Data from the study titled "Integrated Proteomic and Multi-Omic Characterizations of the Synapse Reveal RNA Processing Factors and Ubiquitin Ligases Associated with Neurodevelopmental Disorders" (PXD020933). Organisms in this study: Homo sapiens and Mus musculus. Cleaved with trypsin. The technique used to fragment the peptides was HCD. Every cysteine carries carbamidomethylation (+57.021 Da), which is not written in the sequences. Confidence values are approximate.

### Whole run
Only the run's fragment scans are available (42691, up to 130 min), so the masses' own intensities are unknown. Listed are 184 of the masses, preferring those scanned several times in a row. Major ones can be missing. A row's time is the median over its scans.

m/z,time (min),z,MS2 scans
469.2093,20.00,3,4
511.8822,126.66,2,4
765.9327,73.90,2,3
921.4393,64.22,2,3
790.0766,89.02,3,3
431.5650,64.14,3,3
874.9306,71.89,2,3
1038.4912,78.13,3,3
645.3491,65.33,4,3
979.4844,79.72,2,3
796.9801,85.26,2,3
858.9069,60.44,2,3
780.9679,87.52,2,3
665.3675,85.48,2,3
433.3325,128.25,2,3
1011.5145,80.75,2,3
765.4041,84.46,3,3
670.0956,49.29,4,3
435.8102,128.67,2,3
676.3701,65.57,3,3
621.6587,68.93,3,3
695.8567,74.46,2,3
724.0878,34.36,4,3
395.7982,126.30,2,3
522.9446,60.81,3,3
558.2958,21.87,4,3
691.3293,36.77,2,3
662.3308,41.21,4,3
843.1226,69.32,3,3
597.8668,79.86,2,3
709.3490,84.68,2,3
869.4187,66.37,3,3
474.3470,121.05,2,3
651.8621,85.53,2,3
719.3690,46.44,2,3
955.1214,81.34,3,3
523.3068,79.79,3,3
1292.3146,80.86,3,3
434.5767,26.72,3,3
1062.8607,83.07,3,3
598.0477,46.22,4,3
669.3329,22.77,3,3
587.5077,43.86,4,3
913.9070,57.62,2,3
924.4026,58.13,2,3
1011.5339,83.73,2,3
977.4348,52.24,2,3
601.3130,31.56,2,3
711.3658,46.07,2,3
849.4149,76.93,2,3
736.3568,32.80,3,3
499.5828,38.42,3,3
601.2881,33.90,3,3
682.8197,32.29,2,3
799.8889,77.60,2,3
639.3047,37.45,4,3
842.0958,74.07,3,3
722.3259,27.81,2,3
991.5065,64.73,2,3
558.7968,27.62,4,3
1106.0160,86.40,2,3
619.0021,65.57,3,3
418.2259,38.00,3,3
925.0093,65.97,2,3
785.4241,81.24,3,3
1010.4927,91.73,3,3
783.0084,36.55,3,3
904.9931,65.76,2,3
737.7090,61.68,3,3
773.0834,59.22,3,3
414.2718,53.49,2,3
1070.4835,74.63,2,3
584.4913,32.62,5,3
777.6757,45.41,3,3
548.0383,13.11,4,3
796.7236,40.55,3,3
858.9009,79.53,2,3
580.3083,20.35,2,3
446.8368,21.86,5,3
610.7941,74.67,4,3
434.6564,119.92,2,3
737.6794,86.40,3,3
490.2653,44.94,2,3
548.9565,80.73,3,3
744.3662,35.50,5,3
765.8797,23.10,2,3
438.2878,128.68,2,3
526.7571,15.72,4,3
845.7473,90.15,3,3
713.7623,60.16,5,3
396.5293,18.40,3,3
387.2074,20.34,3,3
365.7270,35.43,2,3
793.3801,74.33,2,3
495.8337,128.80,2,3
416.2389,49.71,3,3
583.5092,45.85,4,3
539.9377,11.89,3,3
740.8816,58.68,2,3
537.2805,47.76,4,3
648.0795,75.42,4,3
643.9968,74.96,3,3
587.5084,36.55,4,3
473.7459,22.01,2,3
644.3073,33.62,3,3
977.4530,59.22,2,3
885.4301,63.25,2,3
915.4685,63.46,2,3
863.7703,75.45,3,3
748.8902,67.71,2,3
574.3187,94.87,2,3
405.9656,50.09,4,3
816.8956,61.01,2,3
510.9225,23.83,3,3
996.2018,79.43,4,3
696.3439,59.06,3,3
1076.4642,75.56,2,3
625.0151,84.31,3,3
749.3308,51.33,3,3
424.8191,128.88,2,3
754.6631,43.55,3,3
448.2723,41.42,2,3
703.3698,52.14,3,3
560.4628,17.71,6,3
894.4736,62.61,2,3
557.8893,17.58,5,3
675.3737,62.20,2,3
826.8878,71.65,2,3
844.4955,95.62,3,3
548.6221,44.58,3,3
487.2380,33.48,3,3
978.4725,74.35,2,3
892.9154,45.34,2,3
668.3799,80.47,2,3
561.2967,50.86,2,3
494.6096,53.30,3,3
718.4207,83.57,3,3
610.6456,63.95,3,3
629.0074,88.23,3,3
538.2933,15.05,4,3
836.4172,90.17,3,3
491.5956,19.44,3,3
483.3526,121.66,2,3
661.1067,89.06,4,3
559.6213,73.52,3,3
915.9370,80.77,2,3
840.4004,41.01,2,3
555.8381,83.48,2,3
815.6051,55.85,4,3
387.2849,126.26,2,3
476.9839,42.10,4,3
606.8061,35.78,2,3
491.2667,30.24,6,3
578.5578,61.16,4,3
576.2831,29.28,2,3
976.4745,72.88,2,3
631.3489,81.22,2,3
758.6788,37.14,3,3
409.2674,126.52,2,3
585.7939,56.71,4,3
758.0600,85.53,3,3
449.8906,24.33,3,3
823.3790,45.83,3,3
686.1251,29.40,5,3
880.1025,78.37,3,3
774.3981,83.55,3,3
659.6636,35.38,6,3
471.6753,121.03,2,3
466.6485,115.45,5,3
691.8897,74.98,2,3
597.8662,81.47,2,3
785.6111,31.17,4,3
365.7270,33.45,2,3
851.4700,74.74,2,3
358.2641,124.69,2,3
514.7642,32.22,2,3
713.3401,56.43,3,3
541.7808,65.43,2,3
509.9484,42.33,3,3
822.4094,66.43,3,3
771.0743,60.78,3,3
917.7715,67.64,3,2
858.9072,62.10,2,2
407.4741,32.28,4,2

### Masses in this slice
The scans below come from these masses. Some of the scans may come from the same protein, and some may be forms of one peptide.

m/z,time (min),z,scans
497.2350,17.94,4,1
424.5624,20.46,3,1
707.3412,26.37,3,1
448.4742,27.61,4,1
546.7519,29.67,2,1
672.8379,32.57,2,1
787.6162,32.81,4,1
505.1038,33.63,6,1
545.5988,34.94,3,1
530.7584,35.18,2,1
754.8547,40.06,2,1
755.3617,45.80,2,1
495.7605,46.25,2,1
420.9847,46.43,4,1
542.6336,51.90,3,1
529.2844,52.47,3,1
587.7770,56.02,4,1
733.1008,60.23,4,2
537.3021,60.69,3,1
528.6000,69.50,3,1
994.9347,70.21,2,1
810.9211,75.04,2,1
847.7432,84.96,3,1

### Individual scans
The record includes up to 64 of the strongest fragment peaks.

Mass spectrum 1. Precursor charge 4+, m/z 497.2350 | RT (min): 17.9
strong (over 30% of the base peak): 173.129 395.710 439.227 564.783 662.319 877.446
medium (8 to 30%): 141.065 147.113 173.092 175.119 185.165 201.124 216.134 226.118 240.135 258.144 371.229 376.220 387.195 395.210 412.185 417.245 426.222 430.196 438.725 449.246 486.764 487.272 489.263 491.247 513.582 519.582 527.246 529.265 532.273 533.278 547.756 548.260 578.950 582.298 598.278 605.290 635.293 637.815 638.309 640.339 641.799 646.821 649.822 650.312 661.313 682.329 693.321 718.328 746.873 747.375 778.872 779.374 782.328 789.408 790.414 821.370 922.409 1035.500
Fragment matches: 175.119 [y1], 412.185 [b4-18], 430.196 [b4], 449.246 [y8^2], 519.582 [y14^3], 527.246 [b5], 529.265 [y9^2], 564.783 [y10^2], 638.309 [y11^2], 640.339 [y6], 693.321 [b7-18], 746.873 [y14-64^2], 747.375 [y14-64^2 isotope], 778.872 [y14^2], 779.374 [y14^2 isotope]
Candidate: ADKDPPSM[Oxidation]ACTRPPSSPR
How sure: fairly confident
From: Ephrin type-A receptor 3 (EPHA3, P29320)

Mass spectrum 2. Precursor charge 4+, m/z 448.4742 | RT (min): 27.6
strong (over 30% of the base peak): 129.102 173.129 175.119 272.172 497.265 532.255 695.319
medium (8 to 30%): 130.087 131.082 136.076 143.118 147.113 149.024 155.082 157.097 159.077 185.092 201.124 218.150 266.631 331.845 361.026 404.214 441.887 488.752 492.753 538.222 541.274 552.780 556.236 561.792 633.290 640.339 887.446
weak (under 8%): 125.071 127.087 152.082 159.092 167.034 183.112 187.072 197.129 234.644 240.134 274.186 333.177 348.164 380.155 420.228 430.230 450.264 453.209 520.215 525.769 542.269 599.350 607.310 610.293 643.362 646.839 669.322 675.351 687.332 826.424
Fragment matches: 131.082 [a2], 159.077 [b2], 175.119 [y1], 234.644 [y3^2], 331.845 [y8^3], 420.228 [y6^2], 488.752 [y8-17^2], 497.265 [y8^2], 538.222 [b7-18], 552.780 [y9-18^2], 556.236 [b7], 561.792 [y9^2], 646.839 [y11^2], 669.322 [b8], 675.351 [y12^2]
Candidate: SAEGPGGLEPGLEEHRR
How sure: confident
From: Protein FAM171A2 (FAM171A2, A8MVW0)

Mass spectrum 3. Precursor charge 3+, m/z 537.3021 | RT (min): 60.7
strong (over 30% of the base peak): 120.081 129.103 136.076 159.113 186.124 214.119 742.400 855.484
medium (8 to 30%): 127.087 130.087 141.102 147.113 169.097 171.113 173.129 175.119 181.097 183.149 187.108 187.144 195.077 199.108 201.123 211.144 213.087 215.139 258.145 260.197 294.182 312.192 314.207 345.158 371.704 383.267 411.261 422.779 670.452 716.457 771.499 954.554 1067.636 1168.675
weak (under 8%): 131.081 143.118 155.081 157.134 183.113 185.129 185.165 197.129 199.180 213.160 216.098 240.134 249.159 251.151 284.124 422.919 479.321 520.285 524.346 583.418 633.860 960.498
Fragment matches: 136.076 [imm Y], 175.119 [y1], 186.124 [a2], 214.119 [b2], 294.182 [int. PTL-18], 312.192 [int. PTL], 314.207 [int. TLV], 345.158 [b3], 371.704 [y6^2], 411.261 [int. PTLV], 524.346 [int. PTLVI], 742.400 [y6], 855.484 [y7], 954.554 [y8], 1067.636 [y9], 1168.675 [y10]
Candidate: NVMPTLVIPAHYVR
How sure: confident
From: Protein FAM171A2 (FAM171A2, A8MVW0)

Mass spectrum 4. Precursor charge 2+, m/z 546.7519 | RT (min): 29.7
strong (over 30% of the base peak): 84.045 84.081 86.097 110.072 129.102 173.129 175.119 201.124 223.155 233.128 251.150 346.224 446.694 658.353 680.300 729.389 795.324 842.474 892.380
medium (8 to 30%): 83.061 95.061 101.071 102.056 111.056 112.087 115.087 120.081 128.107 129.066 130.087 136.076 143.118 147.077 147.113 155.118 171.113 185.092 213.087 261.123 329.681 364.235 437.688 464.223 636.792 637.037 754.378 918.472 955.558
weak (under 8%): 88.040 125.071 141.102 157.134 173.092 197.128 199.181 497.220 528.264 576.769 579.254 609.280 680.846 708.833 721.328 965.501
Fragment matches: 88.040 [imm D], 112.087 [imm R-17], 173.129 [a2], 175.119 [y1], 201.124 [b2], 437.688 [y7-18^2], 446.694 [y7^2], 464.223 [y3], 497.220 [y8^2], 579.254 [y4], 680.300 [y5], 795.324 [y6], 892.380 [y7]
Candidate: VTPDTDW[Dioxidation]AR
How sure: fairly confident
From: ATP-citrate synthase (ACLY, P53396)

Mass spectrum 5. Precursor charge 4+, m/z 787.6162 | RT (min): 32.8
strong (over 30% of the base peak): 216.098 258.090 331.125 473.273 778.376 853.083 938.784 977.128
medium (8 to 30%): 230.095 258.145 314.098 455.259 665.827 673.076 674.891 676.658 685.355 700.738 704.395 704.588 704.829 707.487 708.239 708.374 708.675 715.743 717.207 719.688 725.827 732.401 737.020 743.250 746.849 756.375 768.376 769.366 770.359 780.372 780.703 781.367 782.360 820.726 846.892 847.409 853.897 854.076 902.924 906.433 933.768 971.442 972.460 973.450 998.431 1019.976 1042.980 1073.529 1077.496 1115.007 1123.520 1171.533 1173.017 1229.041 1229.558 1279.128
Fragment matches: 216.098 [b2], 230.095 [int. PC-28], 258.090 [int. PC], 258.145 [y2-17], 314.098 [b3-17], 331.125 [b3], 455.259 [y4-18], 473.273 [y4], 685.355 [y6], 756.375 [y7], 782.360 [p-18^4], 820.726 [y23^3], 853.083 [y24^3], 902.924 [y17^2], 906.433 [y25^3], 938.784 [y26^3], 972.460 [y9], 977.128 [y27^3], 1279.128 [y24^2]
Candidate: SQDPCPPSRSEVLSQSSDSKSEAPDPTQK via the M+3 peak
How sure: fairly confident
From: Isoform 3 of Mitogen-activated protein kinase kinase kinase kinase 4 (MAP4K4, O95819-3) (or a close relative)

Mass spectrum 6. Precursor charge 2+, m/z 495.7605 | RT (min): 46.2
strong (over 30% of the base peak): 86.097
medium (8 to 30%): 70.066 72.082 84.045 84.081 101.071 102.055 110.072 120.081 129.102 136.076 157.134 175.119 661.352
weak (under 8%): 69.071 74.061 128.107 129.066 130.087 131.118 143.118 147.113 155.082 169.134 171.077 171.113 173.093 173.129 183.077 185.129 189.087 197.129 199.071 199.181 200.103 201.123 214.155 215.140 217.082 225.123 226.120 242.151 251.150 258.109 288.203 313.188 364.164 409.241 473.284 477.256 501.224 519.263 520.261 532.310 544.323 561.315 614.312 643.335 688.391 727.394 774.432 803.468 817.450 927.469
Fragment matches: 74.061 [a1], 84.045 [imm E-18], 84.081 [imm K-17], 86.097 [imm L/I], 102.055 [imm E], 129.102 [y1-18], 130.087 [y1-17], 147.113 [y1], 189.087 [a2], 199.071 [b2-18], 217.082 [b2], 532.310 [y5], 643.335 [b6], 661.352 [y6], 774.432 [y7]
Candidate: TDLEIANSK
How sure: confident
From: Phosphatidylinositol 4-phosphate 3-kinase C2 domain-containing subunit alpha (Pik3c2a, Q61194, Mus musculus)
Likely interfering peptide: IAQLQEALLHCGK/3 at m/z 494.27, with 185.129 [b2], 313.188 [b3], 364.164 [y3], 501.224 [y4], 614.312 [y5], 727.394 [y6], 927.469 [y8]

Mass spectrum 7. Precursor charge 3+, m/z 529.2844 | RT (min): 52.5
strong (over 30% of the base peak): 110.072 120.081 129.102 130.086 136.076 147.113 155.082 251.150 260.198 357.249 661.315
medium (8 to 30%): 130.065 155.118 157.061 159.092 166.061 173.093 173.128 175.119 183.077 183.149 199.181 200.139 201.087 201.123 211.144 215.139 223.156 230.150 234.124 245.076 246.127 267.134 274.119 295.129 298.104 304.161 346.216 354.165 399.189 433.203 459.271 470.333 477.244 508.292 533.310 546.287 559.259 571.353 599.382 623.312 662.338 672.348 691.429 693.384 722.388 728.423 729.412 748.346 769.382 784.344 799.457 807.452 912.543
Fragment matches: 129.102 [y1-18], 130.086 [y1-17], 147.113 [y1], 173.093 [a2], 183.077 [b2-18], 201.087 [b2], 260.198 [y2], 298.104 [b3-18], 357.249 [y3], 470.333 [y4], 571.353 [y10^2], 599.382 [y5], 693.384 [y12^2], 728.423 [y6], 769.382 [b7-18], 799.457 [y7], 912.543 [y8]
Candidate: EADETKLAEEIPLK
How sure: confident
From: Insulin-like growth factor 2 mRNA-binding protein 2 (IGF2BP2, Q9Y6M1)

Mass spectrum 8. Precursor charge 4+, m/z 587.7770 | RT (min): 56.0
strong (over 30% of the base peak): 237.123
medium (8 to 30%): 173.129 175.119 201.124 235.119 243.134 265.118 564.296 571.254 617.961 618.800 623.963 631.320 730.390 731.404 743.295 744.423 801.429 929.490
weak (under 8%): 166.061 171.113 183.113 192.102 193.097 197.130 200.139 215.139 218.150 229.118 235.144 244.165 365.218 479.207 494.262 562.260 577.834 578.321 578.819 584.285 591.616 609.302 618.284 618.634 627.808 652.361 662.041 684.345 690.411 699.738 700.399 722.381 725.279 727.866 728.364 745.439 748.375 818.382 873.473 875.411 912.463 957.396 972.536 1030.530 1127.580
Fragment matches: 171.113 [int. AV], 183.113 [y3^2], 200.139 [y2-18], 201.124 [y2-17], 218.150 [y2], 235.119 [int. PH], 237.123 [a2], 265.118 [b2], 365.218 [y3], 479.207 [b4], 494.262 [y4], 564.296 [y10^2], 591.616 [y15^3], 623.963 [y16^3], 631.320 [y5], 730.390 [y6], 743.295 [int. PHTYED], 801.429 [y7], 818.382 [y14^2], 912.463 [y8-17], 929.490 [y8], 1030.530 [y9], 1127.580 [y10]
Candidate: TYVDPHTYEDPTQAVHEFAK
How sure: confident
From: Ephrin type-A receptor 3 (EPHA3, P29320)

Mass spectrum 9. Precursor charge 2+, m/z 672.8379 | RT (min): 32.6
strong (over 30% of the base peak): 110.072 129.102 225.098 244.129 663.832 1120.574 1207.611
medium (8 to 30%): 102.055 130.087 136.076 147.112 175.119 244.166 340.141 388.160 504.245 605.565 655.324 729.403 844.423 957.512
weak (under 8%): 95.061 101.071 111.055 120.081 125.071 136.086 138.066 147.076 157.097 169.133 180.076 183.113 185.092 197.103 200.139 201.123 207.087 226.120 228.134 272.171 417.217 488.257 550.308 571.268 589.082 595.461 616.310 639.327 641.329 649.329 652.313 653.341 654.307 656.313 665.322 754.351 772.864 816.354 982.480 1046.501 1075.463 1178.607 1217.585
Fragment matches: 101.071 [imm Q], 110.072 [imm H], 136.076 [imm Y], 175.119 [y1], 197.103 [a2], 207.087 [b2-18], 225.098 [b2], 388.160 [b3], 417.217 [y5], 488.257 [y6], 616.310 [y7], 663.832 [p-18^2], 729.403 [y8], 844.423 [y9], 957.512 [y10], 1120.574 [y11], 1207.611 [y12]
Candidate: HSYIDLQAGGGAR
How sure: confident
From: Protein FAM171A2 (FAM171A2, A8MVW0)

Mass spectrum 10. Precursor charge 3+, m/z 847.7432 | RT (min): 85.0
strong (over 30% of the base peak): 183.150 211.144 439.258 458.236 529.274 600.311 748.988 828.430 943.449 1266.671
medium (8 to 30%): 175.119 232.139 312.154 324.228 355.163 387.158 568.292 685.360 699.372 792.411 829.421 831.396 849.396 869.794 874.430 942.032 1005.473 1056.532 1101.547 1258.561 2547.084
Fragment matches: 175.119 [y1], 183.150 [int. PL-28], 211.144 [int. PL], 232.139 [y2], 324.228 [int. PLL], 355.163 [int. APEG], 439.258 [int. PLLD], 458.236 [y4], 529.274 [y5], 600.311 [y6], 699.372 [y7], 943.449 [y9], 1056.532 [y10], 1266.671 [y12]
Candidate: TGLCSPEDNSLTPLLDEVAAPEGR
How sure: fairly confident
From: Protein FAM171A2 (FAM171A2, A8MVW0)

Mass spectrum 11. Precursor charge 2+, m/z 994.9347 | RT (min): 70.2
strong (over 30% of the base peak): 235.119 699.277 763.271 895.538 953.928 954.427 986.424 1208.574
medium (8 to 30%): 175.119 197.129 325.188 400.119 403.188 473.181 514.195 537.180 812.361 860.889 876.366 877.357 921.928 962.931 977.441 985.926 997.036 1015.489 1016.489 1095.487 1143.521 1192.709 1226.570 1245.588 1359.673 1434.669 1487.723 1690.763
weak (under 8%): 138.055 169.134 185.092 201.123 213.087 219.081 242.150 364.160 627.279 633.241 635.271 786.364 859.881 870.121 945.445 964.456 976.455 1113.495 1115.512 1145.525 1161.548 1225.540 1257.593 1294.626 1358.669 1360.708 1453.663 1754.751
Fragment matches: 201.123 [int. IS], 235.119 [b2], 364.160 [int. PEH], 400.119 [y3], 403.188 [b3-18], 473.181 [y4-64], 514.195 [int. PWDD], 537.180 [y4], 627.279 [int. PWDDI], 633.241 [b5-18], 699.277 [y6-64], 763.271 [y6], 786.364 [b13-18^2], 812.361 [y7-64], 859.881 [b14-18^2], 876.366 [y7], 962.931 [p-64^2], 985.926 [p-18^2], 986.424 [p-17^2], 1095.487 [b9-18], 1113.495 [b9], 1208.574 [b10-18], 1225.540 [y10], 1226.570 [b10], 1434.669 [b12-18], 1453.663 [y12], 1754.751 [y14]
Candidate: HPWDDISYVLPEHM[Oxidation]SM[Oxidation]
How sure: fairly confident
From: ATP-citrate synthase (ACLY, P53396)

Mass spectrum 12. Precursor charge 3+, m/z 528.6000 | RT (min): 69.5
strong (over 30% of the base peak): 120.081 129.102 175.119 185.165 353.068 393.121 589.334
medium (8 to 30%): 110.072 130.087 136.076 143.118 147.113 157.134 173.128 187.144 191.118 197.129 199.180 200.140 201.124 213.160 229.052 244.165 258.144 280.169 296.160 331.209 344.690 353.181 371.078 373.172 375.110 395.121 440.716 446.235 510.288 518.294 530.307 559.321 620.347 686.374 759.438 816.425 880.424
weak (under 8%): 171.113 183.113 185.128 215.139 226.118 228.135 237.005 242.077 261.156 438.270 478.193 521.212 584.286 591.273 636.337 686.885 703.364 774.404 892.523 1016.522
Fragment matches: 120.081 [imm F], 129.102 [y1-18], 130.087 [y1-17], 147.113 [y1], 191.118 [a2], 261.156 [y2], 440.716 [y7^2], 478.193 [b5], 591.273 [b6], 636.337 [y5], 816.425 [y7-64], 880.424 [y7]
Candidate: AFDSGIIPM[Oxidation]EFVNK
How sure: fairly confident
From: ATP-citrate synthase (ACLY, P53396)

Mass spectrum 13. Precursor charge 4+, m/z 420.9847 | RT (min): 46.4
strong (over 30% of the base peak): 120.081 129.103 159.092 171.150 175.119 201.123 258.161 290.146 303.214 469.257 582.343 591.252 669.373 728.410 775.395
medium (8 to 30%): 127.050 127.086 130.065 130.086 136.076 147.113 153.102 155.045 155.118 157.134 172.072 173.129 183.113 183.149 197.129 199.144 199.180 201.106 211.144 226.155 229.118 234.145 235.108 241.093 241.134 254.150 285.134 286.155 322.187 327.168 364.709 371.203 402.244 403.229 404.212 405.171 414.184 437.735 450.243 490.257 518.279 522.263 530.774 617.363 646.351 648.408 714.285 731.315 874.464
Fragment matches: 120.081 [imm F], 129.103 [y1-18], 130.086 [y1-17], 147.113 [y1], 201.123 [a2], 229.118 [b2], 234.145 [y2], 364.709 [y6^2], 371.203 [y3], 518.279 [y4], 669.373 [y12-18^2], 728.410 [y6]
Candidate: VEPMGPLKTPLFHSK
How sure: fairly confident
From: Semaphorin-7A (SEMA7A, O75326)

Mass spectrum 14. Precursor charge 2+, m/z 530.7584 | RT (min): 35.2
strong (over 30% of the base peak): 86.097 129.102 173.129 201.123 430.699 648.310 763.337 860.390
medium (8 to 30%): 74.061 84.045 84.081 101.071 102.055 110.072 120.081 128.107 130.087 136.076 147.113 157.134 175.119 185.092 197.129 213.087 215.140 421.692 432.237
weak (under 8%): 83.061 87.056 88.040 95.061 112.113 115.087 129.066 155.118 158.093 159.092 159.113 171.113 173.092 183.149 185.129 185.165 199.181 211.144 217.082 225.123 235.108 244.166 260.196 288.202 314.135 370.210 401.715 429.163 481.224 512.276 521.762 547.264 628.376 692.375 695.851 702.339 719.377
Compared with scan 4, the neutral mass is about 31.99 Da lighter. The peaks in common include that scan's b2 and y1. Shifted by that mass: that scan's y3 to 432.237, y4 to 547.264, y5 to 648.310, y6 to 763.337, y7 to 860.390.
Fragment matches: 74.061 [imm T], 88.040 [imm D], 158.093 [y1-17], 159.092 [imm W], 173.129 [a2], 175.119 [y1], 185.092 [int. PD-28], 201.123 [b2], 213.087 [int. PD], 217.082 [int. DT], 314.135 [int. TPD], 421.692 [y7-18^2], 429.163 [int. PDTD], 430.699 [y7^2], 432.237 [y3], 481.224 [y8^2], 547.264 [y4], 648.310 [y5], 763.337 [y6], 860.390 [y7]
Candidate: VTPDTDWAR
How sure: confident
From: ATP-citrate synthase (ACLY, P53396)

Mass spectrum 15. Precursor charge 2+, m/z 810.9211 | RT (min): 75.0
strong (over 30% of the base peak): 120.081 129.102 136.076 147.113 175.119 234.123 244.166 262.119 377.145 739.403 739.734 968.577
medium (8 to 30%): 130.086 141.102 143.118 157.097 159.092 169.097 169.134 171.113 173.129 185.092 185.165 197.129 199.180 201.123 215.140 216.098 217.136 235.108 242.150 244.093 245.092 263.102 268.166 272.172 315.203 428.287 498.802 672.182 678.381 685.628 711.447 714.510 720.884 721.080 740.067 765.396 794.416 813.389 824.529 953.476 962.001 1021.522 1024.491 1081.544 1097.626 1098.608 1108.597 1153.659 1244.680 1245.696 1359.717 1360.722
Fragment matches: 120.081 [imm F], 129.102 [y1-18], 130.086 [y1-17], 147.113 [y1], 234.123 [a2], 244.166 [y2], 245.092 [b2-17], 262.119 [b2], 315.203 [y3], 377.145 [b3], 428.287 [y4], 711.447 [y7], 824.529 [y8], 968.577 [y10], 1097.626 [y11], 1244.680 [y12], 1359.717 [y13], 1360.722 [y13 isotope]
Candidate: NFDFEGSLSPVIAPK
How sure: confident
From: Anaphase-promoting complex subunit 1 (ANAPC1, Q9H1A4)

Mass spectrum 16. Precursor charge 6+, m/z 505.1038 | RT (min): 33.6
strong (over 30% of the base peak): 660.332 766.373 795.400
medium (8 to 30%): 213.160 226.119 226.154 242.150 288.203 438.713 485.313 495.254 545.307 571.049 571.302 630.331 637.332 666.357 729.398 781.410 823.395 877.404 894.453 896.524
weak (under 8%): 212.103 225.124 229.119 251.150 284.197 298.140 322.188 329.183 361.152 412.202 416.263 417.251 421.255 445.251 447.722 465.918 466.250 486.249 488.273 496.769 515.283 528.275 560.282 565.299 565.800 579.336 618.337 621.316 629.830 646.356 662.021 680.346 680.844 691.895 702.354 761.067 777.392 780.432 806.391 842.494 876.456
Fragment matches: nothing assigned
Candidate: none found

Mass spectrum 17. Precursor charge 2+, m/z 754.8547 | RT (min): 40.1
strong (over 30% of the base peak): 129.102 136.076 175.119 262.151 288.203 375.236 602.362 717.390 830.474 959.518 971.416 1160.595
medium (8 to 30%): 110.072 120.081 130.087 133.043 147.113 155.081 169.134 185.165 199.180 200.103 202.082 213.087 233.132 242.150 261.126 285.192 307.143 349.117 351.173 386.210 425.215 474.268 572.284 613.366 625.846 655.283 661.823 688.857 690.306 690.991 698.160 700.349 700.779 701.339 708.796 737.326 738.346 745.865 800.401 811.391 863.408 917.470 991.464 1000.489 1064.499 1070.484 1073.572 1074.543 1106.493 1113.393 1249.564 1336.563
Fragment matches: 175.119 [y1], 202.082 [b3], 262.151 [y2], 349.117 [b4], 375.236 [y3], 572.284 [y10-17^2], 602.362 [y5], 717.390 [y6], 830.474 [y7], 959.518 [y8], 1070.484 [b11-64], 1073.572 [y9], 1160.595 [y10]
Candidate: SGGM[Oxidation]SNELN[Deamidated]NIISR
How sure: confident
From: ATP-citrate synthase (ACLY, P53396)

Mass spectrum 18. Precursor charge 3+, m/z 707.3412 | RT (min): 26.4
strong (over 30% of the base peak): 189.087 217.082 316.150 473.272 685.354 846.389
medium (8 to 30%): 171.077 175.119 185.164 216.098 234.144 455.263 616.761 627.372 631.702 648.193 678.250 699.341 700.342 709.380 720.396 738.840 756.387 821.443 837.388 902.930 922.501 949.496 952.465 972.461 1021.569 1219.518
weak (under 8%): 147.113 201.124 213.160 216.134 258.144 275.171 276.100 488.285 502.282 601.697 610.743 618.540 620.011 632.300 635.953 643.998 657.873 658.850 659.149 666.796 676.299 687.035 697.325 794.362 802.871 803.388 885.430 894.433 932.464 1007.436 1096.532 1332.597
Fragment matches: 147.113 [y1], 185.164 [int. VL-28], 189.087 [a2], 201.124 [int. LS], 213.160 [int. VL], 216.098 [int. SQ], 216.134 [int. SK], 217.082 [b2], 258.144 [y2-17], 275.171 [y2], 316.150 [b3], 455.263 [y4-18], 473.272 [y4], 685.354 [y6], 738.840 [y14^2], 756.387 [y7], 794.362 [y15-17^2], 802.871 [y15^2], 837.388 [y16-18^2], 846.389 [y16^2], 885.430 [y8], 902.930 [y17^2], 952.465 [y18^2], 972.461 [y9]
Candidate: SEVLSQSSDSKSEAPDPTQK
How sure: confident
From: Isoform 3 of Mitogen-activated protein kinase kinase kinase kinase 4 (MAP4K4, O95819-3) (or a close relative)

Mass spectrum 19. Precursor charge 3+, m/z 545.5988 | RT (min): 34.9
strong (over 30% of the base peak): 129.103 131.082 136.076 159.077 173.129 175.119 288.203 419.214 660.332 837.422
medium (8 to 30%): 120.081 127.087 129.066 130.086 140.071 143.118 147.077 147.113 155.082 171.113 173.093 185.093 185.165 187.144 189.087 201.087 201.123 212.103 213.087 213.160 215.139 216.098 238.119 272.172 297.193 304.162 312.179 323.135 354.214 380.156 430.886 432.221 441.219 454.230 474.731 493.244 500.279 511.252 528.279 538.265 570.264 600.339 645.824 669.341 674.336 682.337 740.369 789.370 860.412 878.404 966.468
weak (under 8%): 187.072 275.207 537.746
Relative to scan 2, this peptide measures about 156.09 Da lighter. The peaks in common include scan 2's b2 and y1. Moved by the same mass, divided by the ion's charge: that scan's y8^2 to 419.214 (y7^2 here).
Fragment matches: 131.082 [a2], 159.077 [b2], 175.119 [y1], 212.103 [int. GPG], 312.179 [y2], 419.214 [y7^2], 441.219 [y3], 454.230 [int. PGGLE], 474.731 [y8-18^2], 570.264 [y4], 645.824 [y12^2], 674.336 [y13^2], 740.369 [y6], 837.422 [y7], 966.468 [y8]
Candidate: SAEGPGGLEPGLEEHR
How sure: confident
From: Protein FAM171A2 (FAM171A2, A8MVW0)

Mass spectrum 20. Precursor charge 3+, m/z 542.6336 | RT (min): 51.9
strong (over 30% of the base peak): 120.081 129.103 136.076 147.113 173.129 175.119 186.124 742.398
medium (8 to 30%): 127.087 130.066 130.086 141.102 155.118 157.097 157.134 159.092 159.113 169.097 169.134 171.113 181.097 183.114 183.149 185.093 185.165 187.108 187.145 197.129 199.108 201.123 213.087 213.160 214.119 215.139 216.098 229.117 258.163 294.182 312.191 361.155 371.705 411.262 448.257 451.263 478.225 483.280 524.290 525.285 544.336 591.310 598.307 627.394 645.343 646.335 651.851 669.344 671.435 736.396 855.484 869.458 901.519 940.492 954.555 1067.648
Relative to scan 3, the neutral mass is about 15.99 Da heavier. Recurring here: that scan's b2, y1, y6, y6^2, y7, y8 and y9. Moved by the same mass: that scan's b3 to 361.155.
Fragment matches: 136.076 [imm Y], 175.119 [y1], 186.124 [a2], 214.119 [b2], 294.182 [int. PTL-18], 312.191 [int. PTL], 361.155 [b3], 371.705 [y6^2], 411.262 [int. PTLV], 645.343 [y5], 742.398 [y6], 855.484 [y7], 954.555 [y8], 1067.648 [y9]
Candidate: NVM[Oxidation]PTLVIPAHYVR
How sure: confident
From: Protein FAM171A2 (FAM171A2, A8MVW0)

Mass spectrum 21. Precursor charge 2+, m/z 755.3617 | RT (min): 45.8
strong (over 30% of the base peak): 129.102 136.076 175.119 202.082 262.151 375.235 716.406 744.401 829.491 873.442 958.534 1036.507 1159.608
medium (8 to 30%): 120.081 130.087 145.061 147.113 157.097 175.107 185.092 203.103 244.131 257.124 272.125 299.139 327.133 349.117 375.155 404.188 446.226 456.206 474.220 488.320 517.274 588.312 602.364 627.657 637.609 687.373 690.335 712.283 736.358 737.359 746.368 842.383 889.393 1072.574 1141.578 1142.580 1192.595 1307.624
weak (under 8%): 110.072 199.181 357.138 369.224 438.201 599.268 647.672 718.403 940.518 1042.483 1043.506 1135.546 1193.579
Fragment matches: 136.076 [imm Y], 175.107 [a2], 175.119 [y1], 185.092 [b2-18], 203.103 [b2], 272.125 [int. DGV], 357.138 [b4-18], 375.155 [b4], 404.188 [y4], 446.226 [a5], 456.206 [b5-18], 474.220 [b5], 517.274 [y5], 588.312 [y6], 687.373 [y7], 744.401 [y8], 873.442 [y9], 1036.507 [y10], 1192.595 [y12], 1307.624 [y13]
Candidate: TTDGVYEGVAIGGDR
How sure: confident
From: ATP-citrate synthase (ACLY, P53396)
Likely interfering peptide: SGGM[Oxidation]SNELNNIISR/2 at m/z 754.36, with 145.061 [b2], 202.082 [b3], 262.151 [y2], 349.117 [b4], 375.235 [y3], 488.320 [y4], 602.364 [y5], 716.406 [y6], 829.491 [y7], 958.534 [y8], 1072.574 [y9], 1159.608 [y10]

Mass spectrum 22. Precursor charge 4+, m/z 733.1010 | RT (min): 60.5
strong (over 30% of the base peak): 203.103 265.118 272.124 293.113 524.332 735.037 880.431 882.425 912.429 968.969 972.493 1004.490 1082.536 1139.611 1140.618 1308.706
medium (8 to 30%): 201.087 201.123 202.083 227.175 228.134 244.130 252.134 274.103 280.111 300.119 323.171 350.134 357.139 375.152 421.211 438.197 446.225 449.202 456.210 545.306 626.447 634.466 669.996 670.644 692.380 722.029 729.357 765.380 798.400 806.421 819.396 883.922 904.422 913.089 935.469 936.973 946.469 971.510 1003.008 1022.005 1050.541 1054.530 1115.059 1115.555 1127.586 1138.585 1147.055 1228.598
Fragment matches: 203.103 [b2], 228.134 [int. GVA], 272.124 [int. DGV], 274.103 [int. TDG], 300.119 [b3-18], 350.134 [int. YEG], 357.139 [b4-18], 375.152 [b4], 449.202 [int. GVYE], 456.210 [b5-18], 524.332 [y4], 669.996 [y18^3], 722.029 [y20^3], 819.396 [y22^3], 880.431 [y16-64^2], 883.922 [y15^2], 912.429 [y16^2], 936.973 [y17-64^2], 968.969 [y17^2], 972.493 [y18-64^2], 1004.490 [y18^2], 1050.541 [y20-64^2], 1082.536 [y20^2], 1115.059 [y21-64^2], 1115.555 [y21-64^2 isotope], 1147.055 [y21^2], 1228.598 [y22^2]
Candidate: TTDGVYEGVAIGGDRYPGSTFM[Oxidation]DHVLR
How sure: fairly confident
From: ATP-citrate synthase (ACLY, P53396)

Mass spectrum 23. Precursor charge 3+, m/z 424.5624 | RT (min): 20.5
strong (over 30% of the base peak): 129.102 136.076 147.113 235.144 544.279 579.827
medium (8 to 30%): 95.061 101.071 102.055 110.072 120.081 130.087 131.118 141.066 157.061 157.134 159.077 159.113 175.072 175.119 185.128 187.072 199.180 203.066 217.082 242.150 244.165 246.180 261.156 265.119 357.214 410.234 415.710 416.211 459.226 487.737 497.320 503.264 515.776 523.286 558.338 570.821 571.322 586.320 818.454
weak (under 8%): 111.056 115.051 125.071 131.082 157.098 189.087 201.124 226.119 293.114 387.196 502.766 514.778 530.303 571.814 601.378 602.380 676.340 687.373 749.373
Fragment matches: 101.071 [imm Q], 175.119 [y1], 242.150 [b2], 387.196 [y7^2], 415.710 [y8^2], 416.211 [y8^2 isotope], 459.226 [y9^2], 676.340 [y6]
Candidate: LQLSGPSDGNKR
How sure: fairly confident
From: Protein FAM171A2 (FAM171A2, A8MVW0)

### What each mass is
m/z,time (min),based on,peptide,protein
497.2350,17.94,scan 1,ADKDPPSM[Oxidation]ACTRPPSSPR,EPHA3
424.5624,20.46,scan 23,LQLSGPSDGNKR,FAM171A2
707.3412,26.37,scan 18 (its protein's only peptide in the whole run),SEVLSQSSDSKSEAPDPTQK,MAP4K4 (or a close relative) (rests on one peptide)
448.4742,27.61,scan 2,SAEGPGGLEPGLEEHRR,FAM171A2
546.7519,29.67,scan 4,VTPDTDW[Dioxidation]AR,ACLY
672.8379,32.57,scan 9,HSYIDLQAGGGAR,FAM171A2
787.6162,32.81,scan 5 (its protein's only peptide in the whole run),SQDPCPPSRSEVLSQSSDSKSEAPDPTQK via the M+3 peak,MAP4K4 (or a close relative) (rests on one peptide)
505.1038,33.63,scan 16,unlabelled,-
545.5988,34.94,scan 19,SAEGPGGLEPGLEEHR,FAM171A2
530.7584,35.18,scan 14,VTPDTDWAR,ACLY
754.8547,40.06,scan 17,SGGM[Oxidation]SNELN[Deamidated]NIISR,ACLY
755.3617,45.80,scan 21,TTDGVYEGVAIGGDR,ACLY
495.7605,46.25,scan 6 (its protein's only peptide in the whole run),TDLEIANSK,Pik3c2a (rests on one peptide)
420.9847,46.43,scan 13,VEPMGPLKTPLFHSK,SEMA7A
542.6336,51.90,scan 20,NVM[Oxidation]PTLVIPAHYVR,FAM171A2
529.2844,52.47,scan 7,EADETKLAEEIPLK,IGF2BP2
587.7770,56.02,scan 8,TYVDPHTYEDPTQAVHEFAK,EPHA3
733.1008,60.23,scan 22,TTDGVYEGVAIGGDRYPGSTFM[Oxidation]DHVLR,ACLY
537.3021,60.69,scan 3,NVMPTLVIPAHYVR,FAM171A2
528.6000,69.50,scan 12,AFDSGIIPM[Oxidation]EFVNK,ACLY
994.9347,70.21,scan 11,HPWDDISYVLPEHM[Oxidation]SM[Oxidation],ACLY
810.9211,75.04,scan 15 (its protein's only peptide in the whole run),NFDFEGSLSPVIAPK,ANAPC1 (rests on one peptide)
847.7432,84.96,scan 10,TGLCSPEDNSLTPLLDEVAAPEGR,FAM171A2

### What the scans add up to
- Scans 1 and 8: 2 peptides of Ephrin type-A receptor 3 (EPHA3, P29320). These scans cover residues 313-330 and 595-614 of its 983 residues.
- Scans 2, 3, 9, 10, 19, 20 and 23: 6 peptides of Protein FAM171A2 (FAM171A2, A8MVW0). These scans cover residues 354-365, 446-462, 535-548, 668-680 and 739-762 of its 826 residues.
- Scans 4, 11, 12, 14, 17, 21 and 22: 6 peptides of ATP-citrate synthase (ACLY, P53396). These scans cover residues 34-42, 663-703, 949-962 and 1086-1101 of its 1101 residues.
- Scans 5 and 18: 2 peptides of Isoform 3 of Mitogen-activated protein kinase kinase kinase kinase 4 (MAP4K4, O95819-3). These scans cover residues 658-686 of its 1320 residues. Each could also come from a close relative.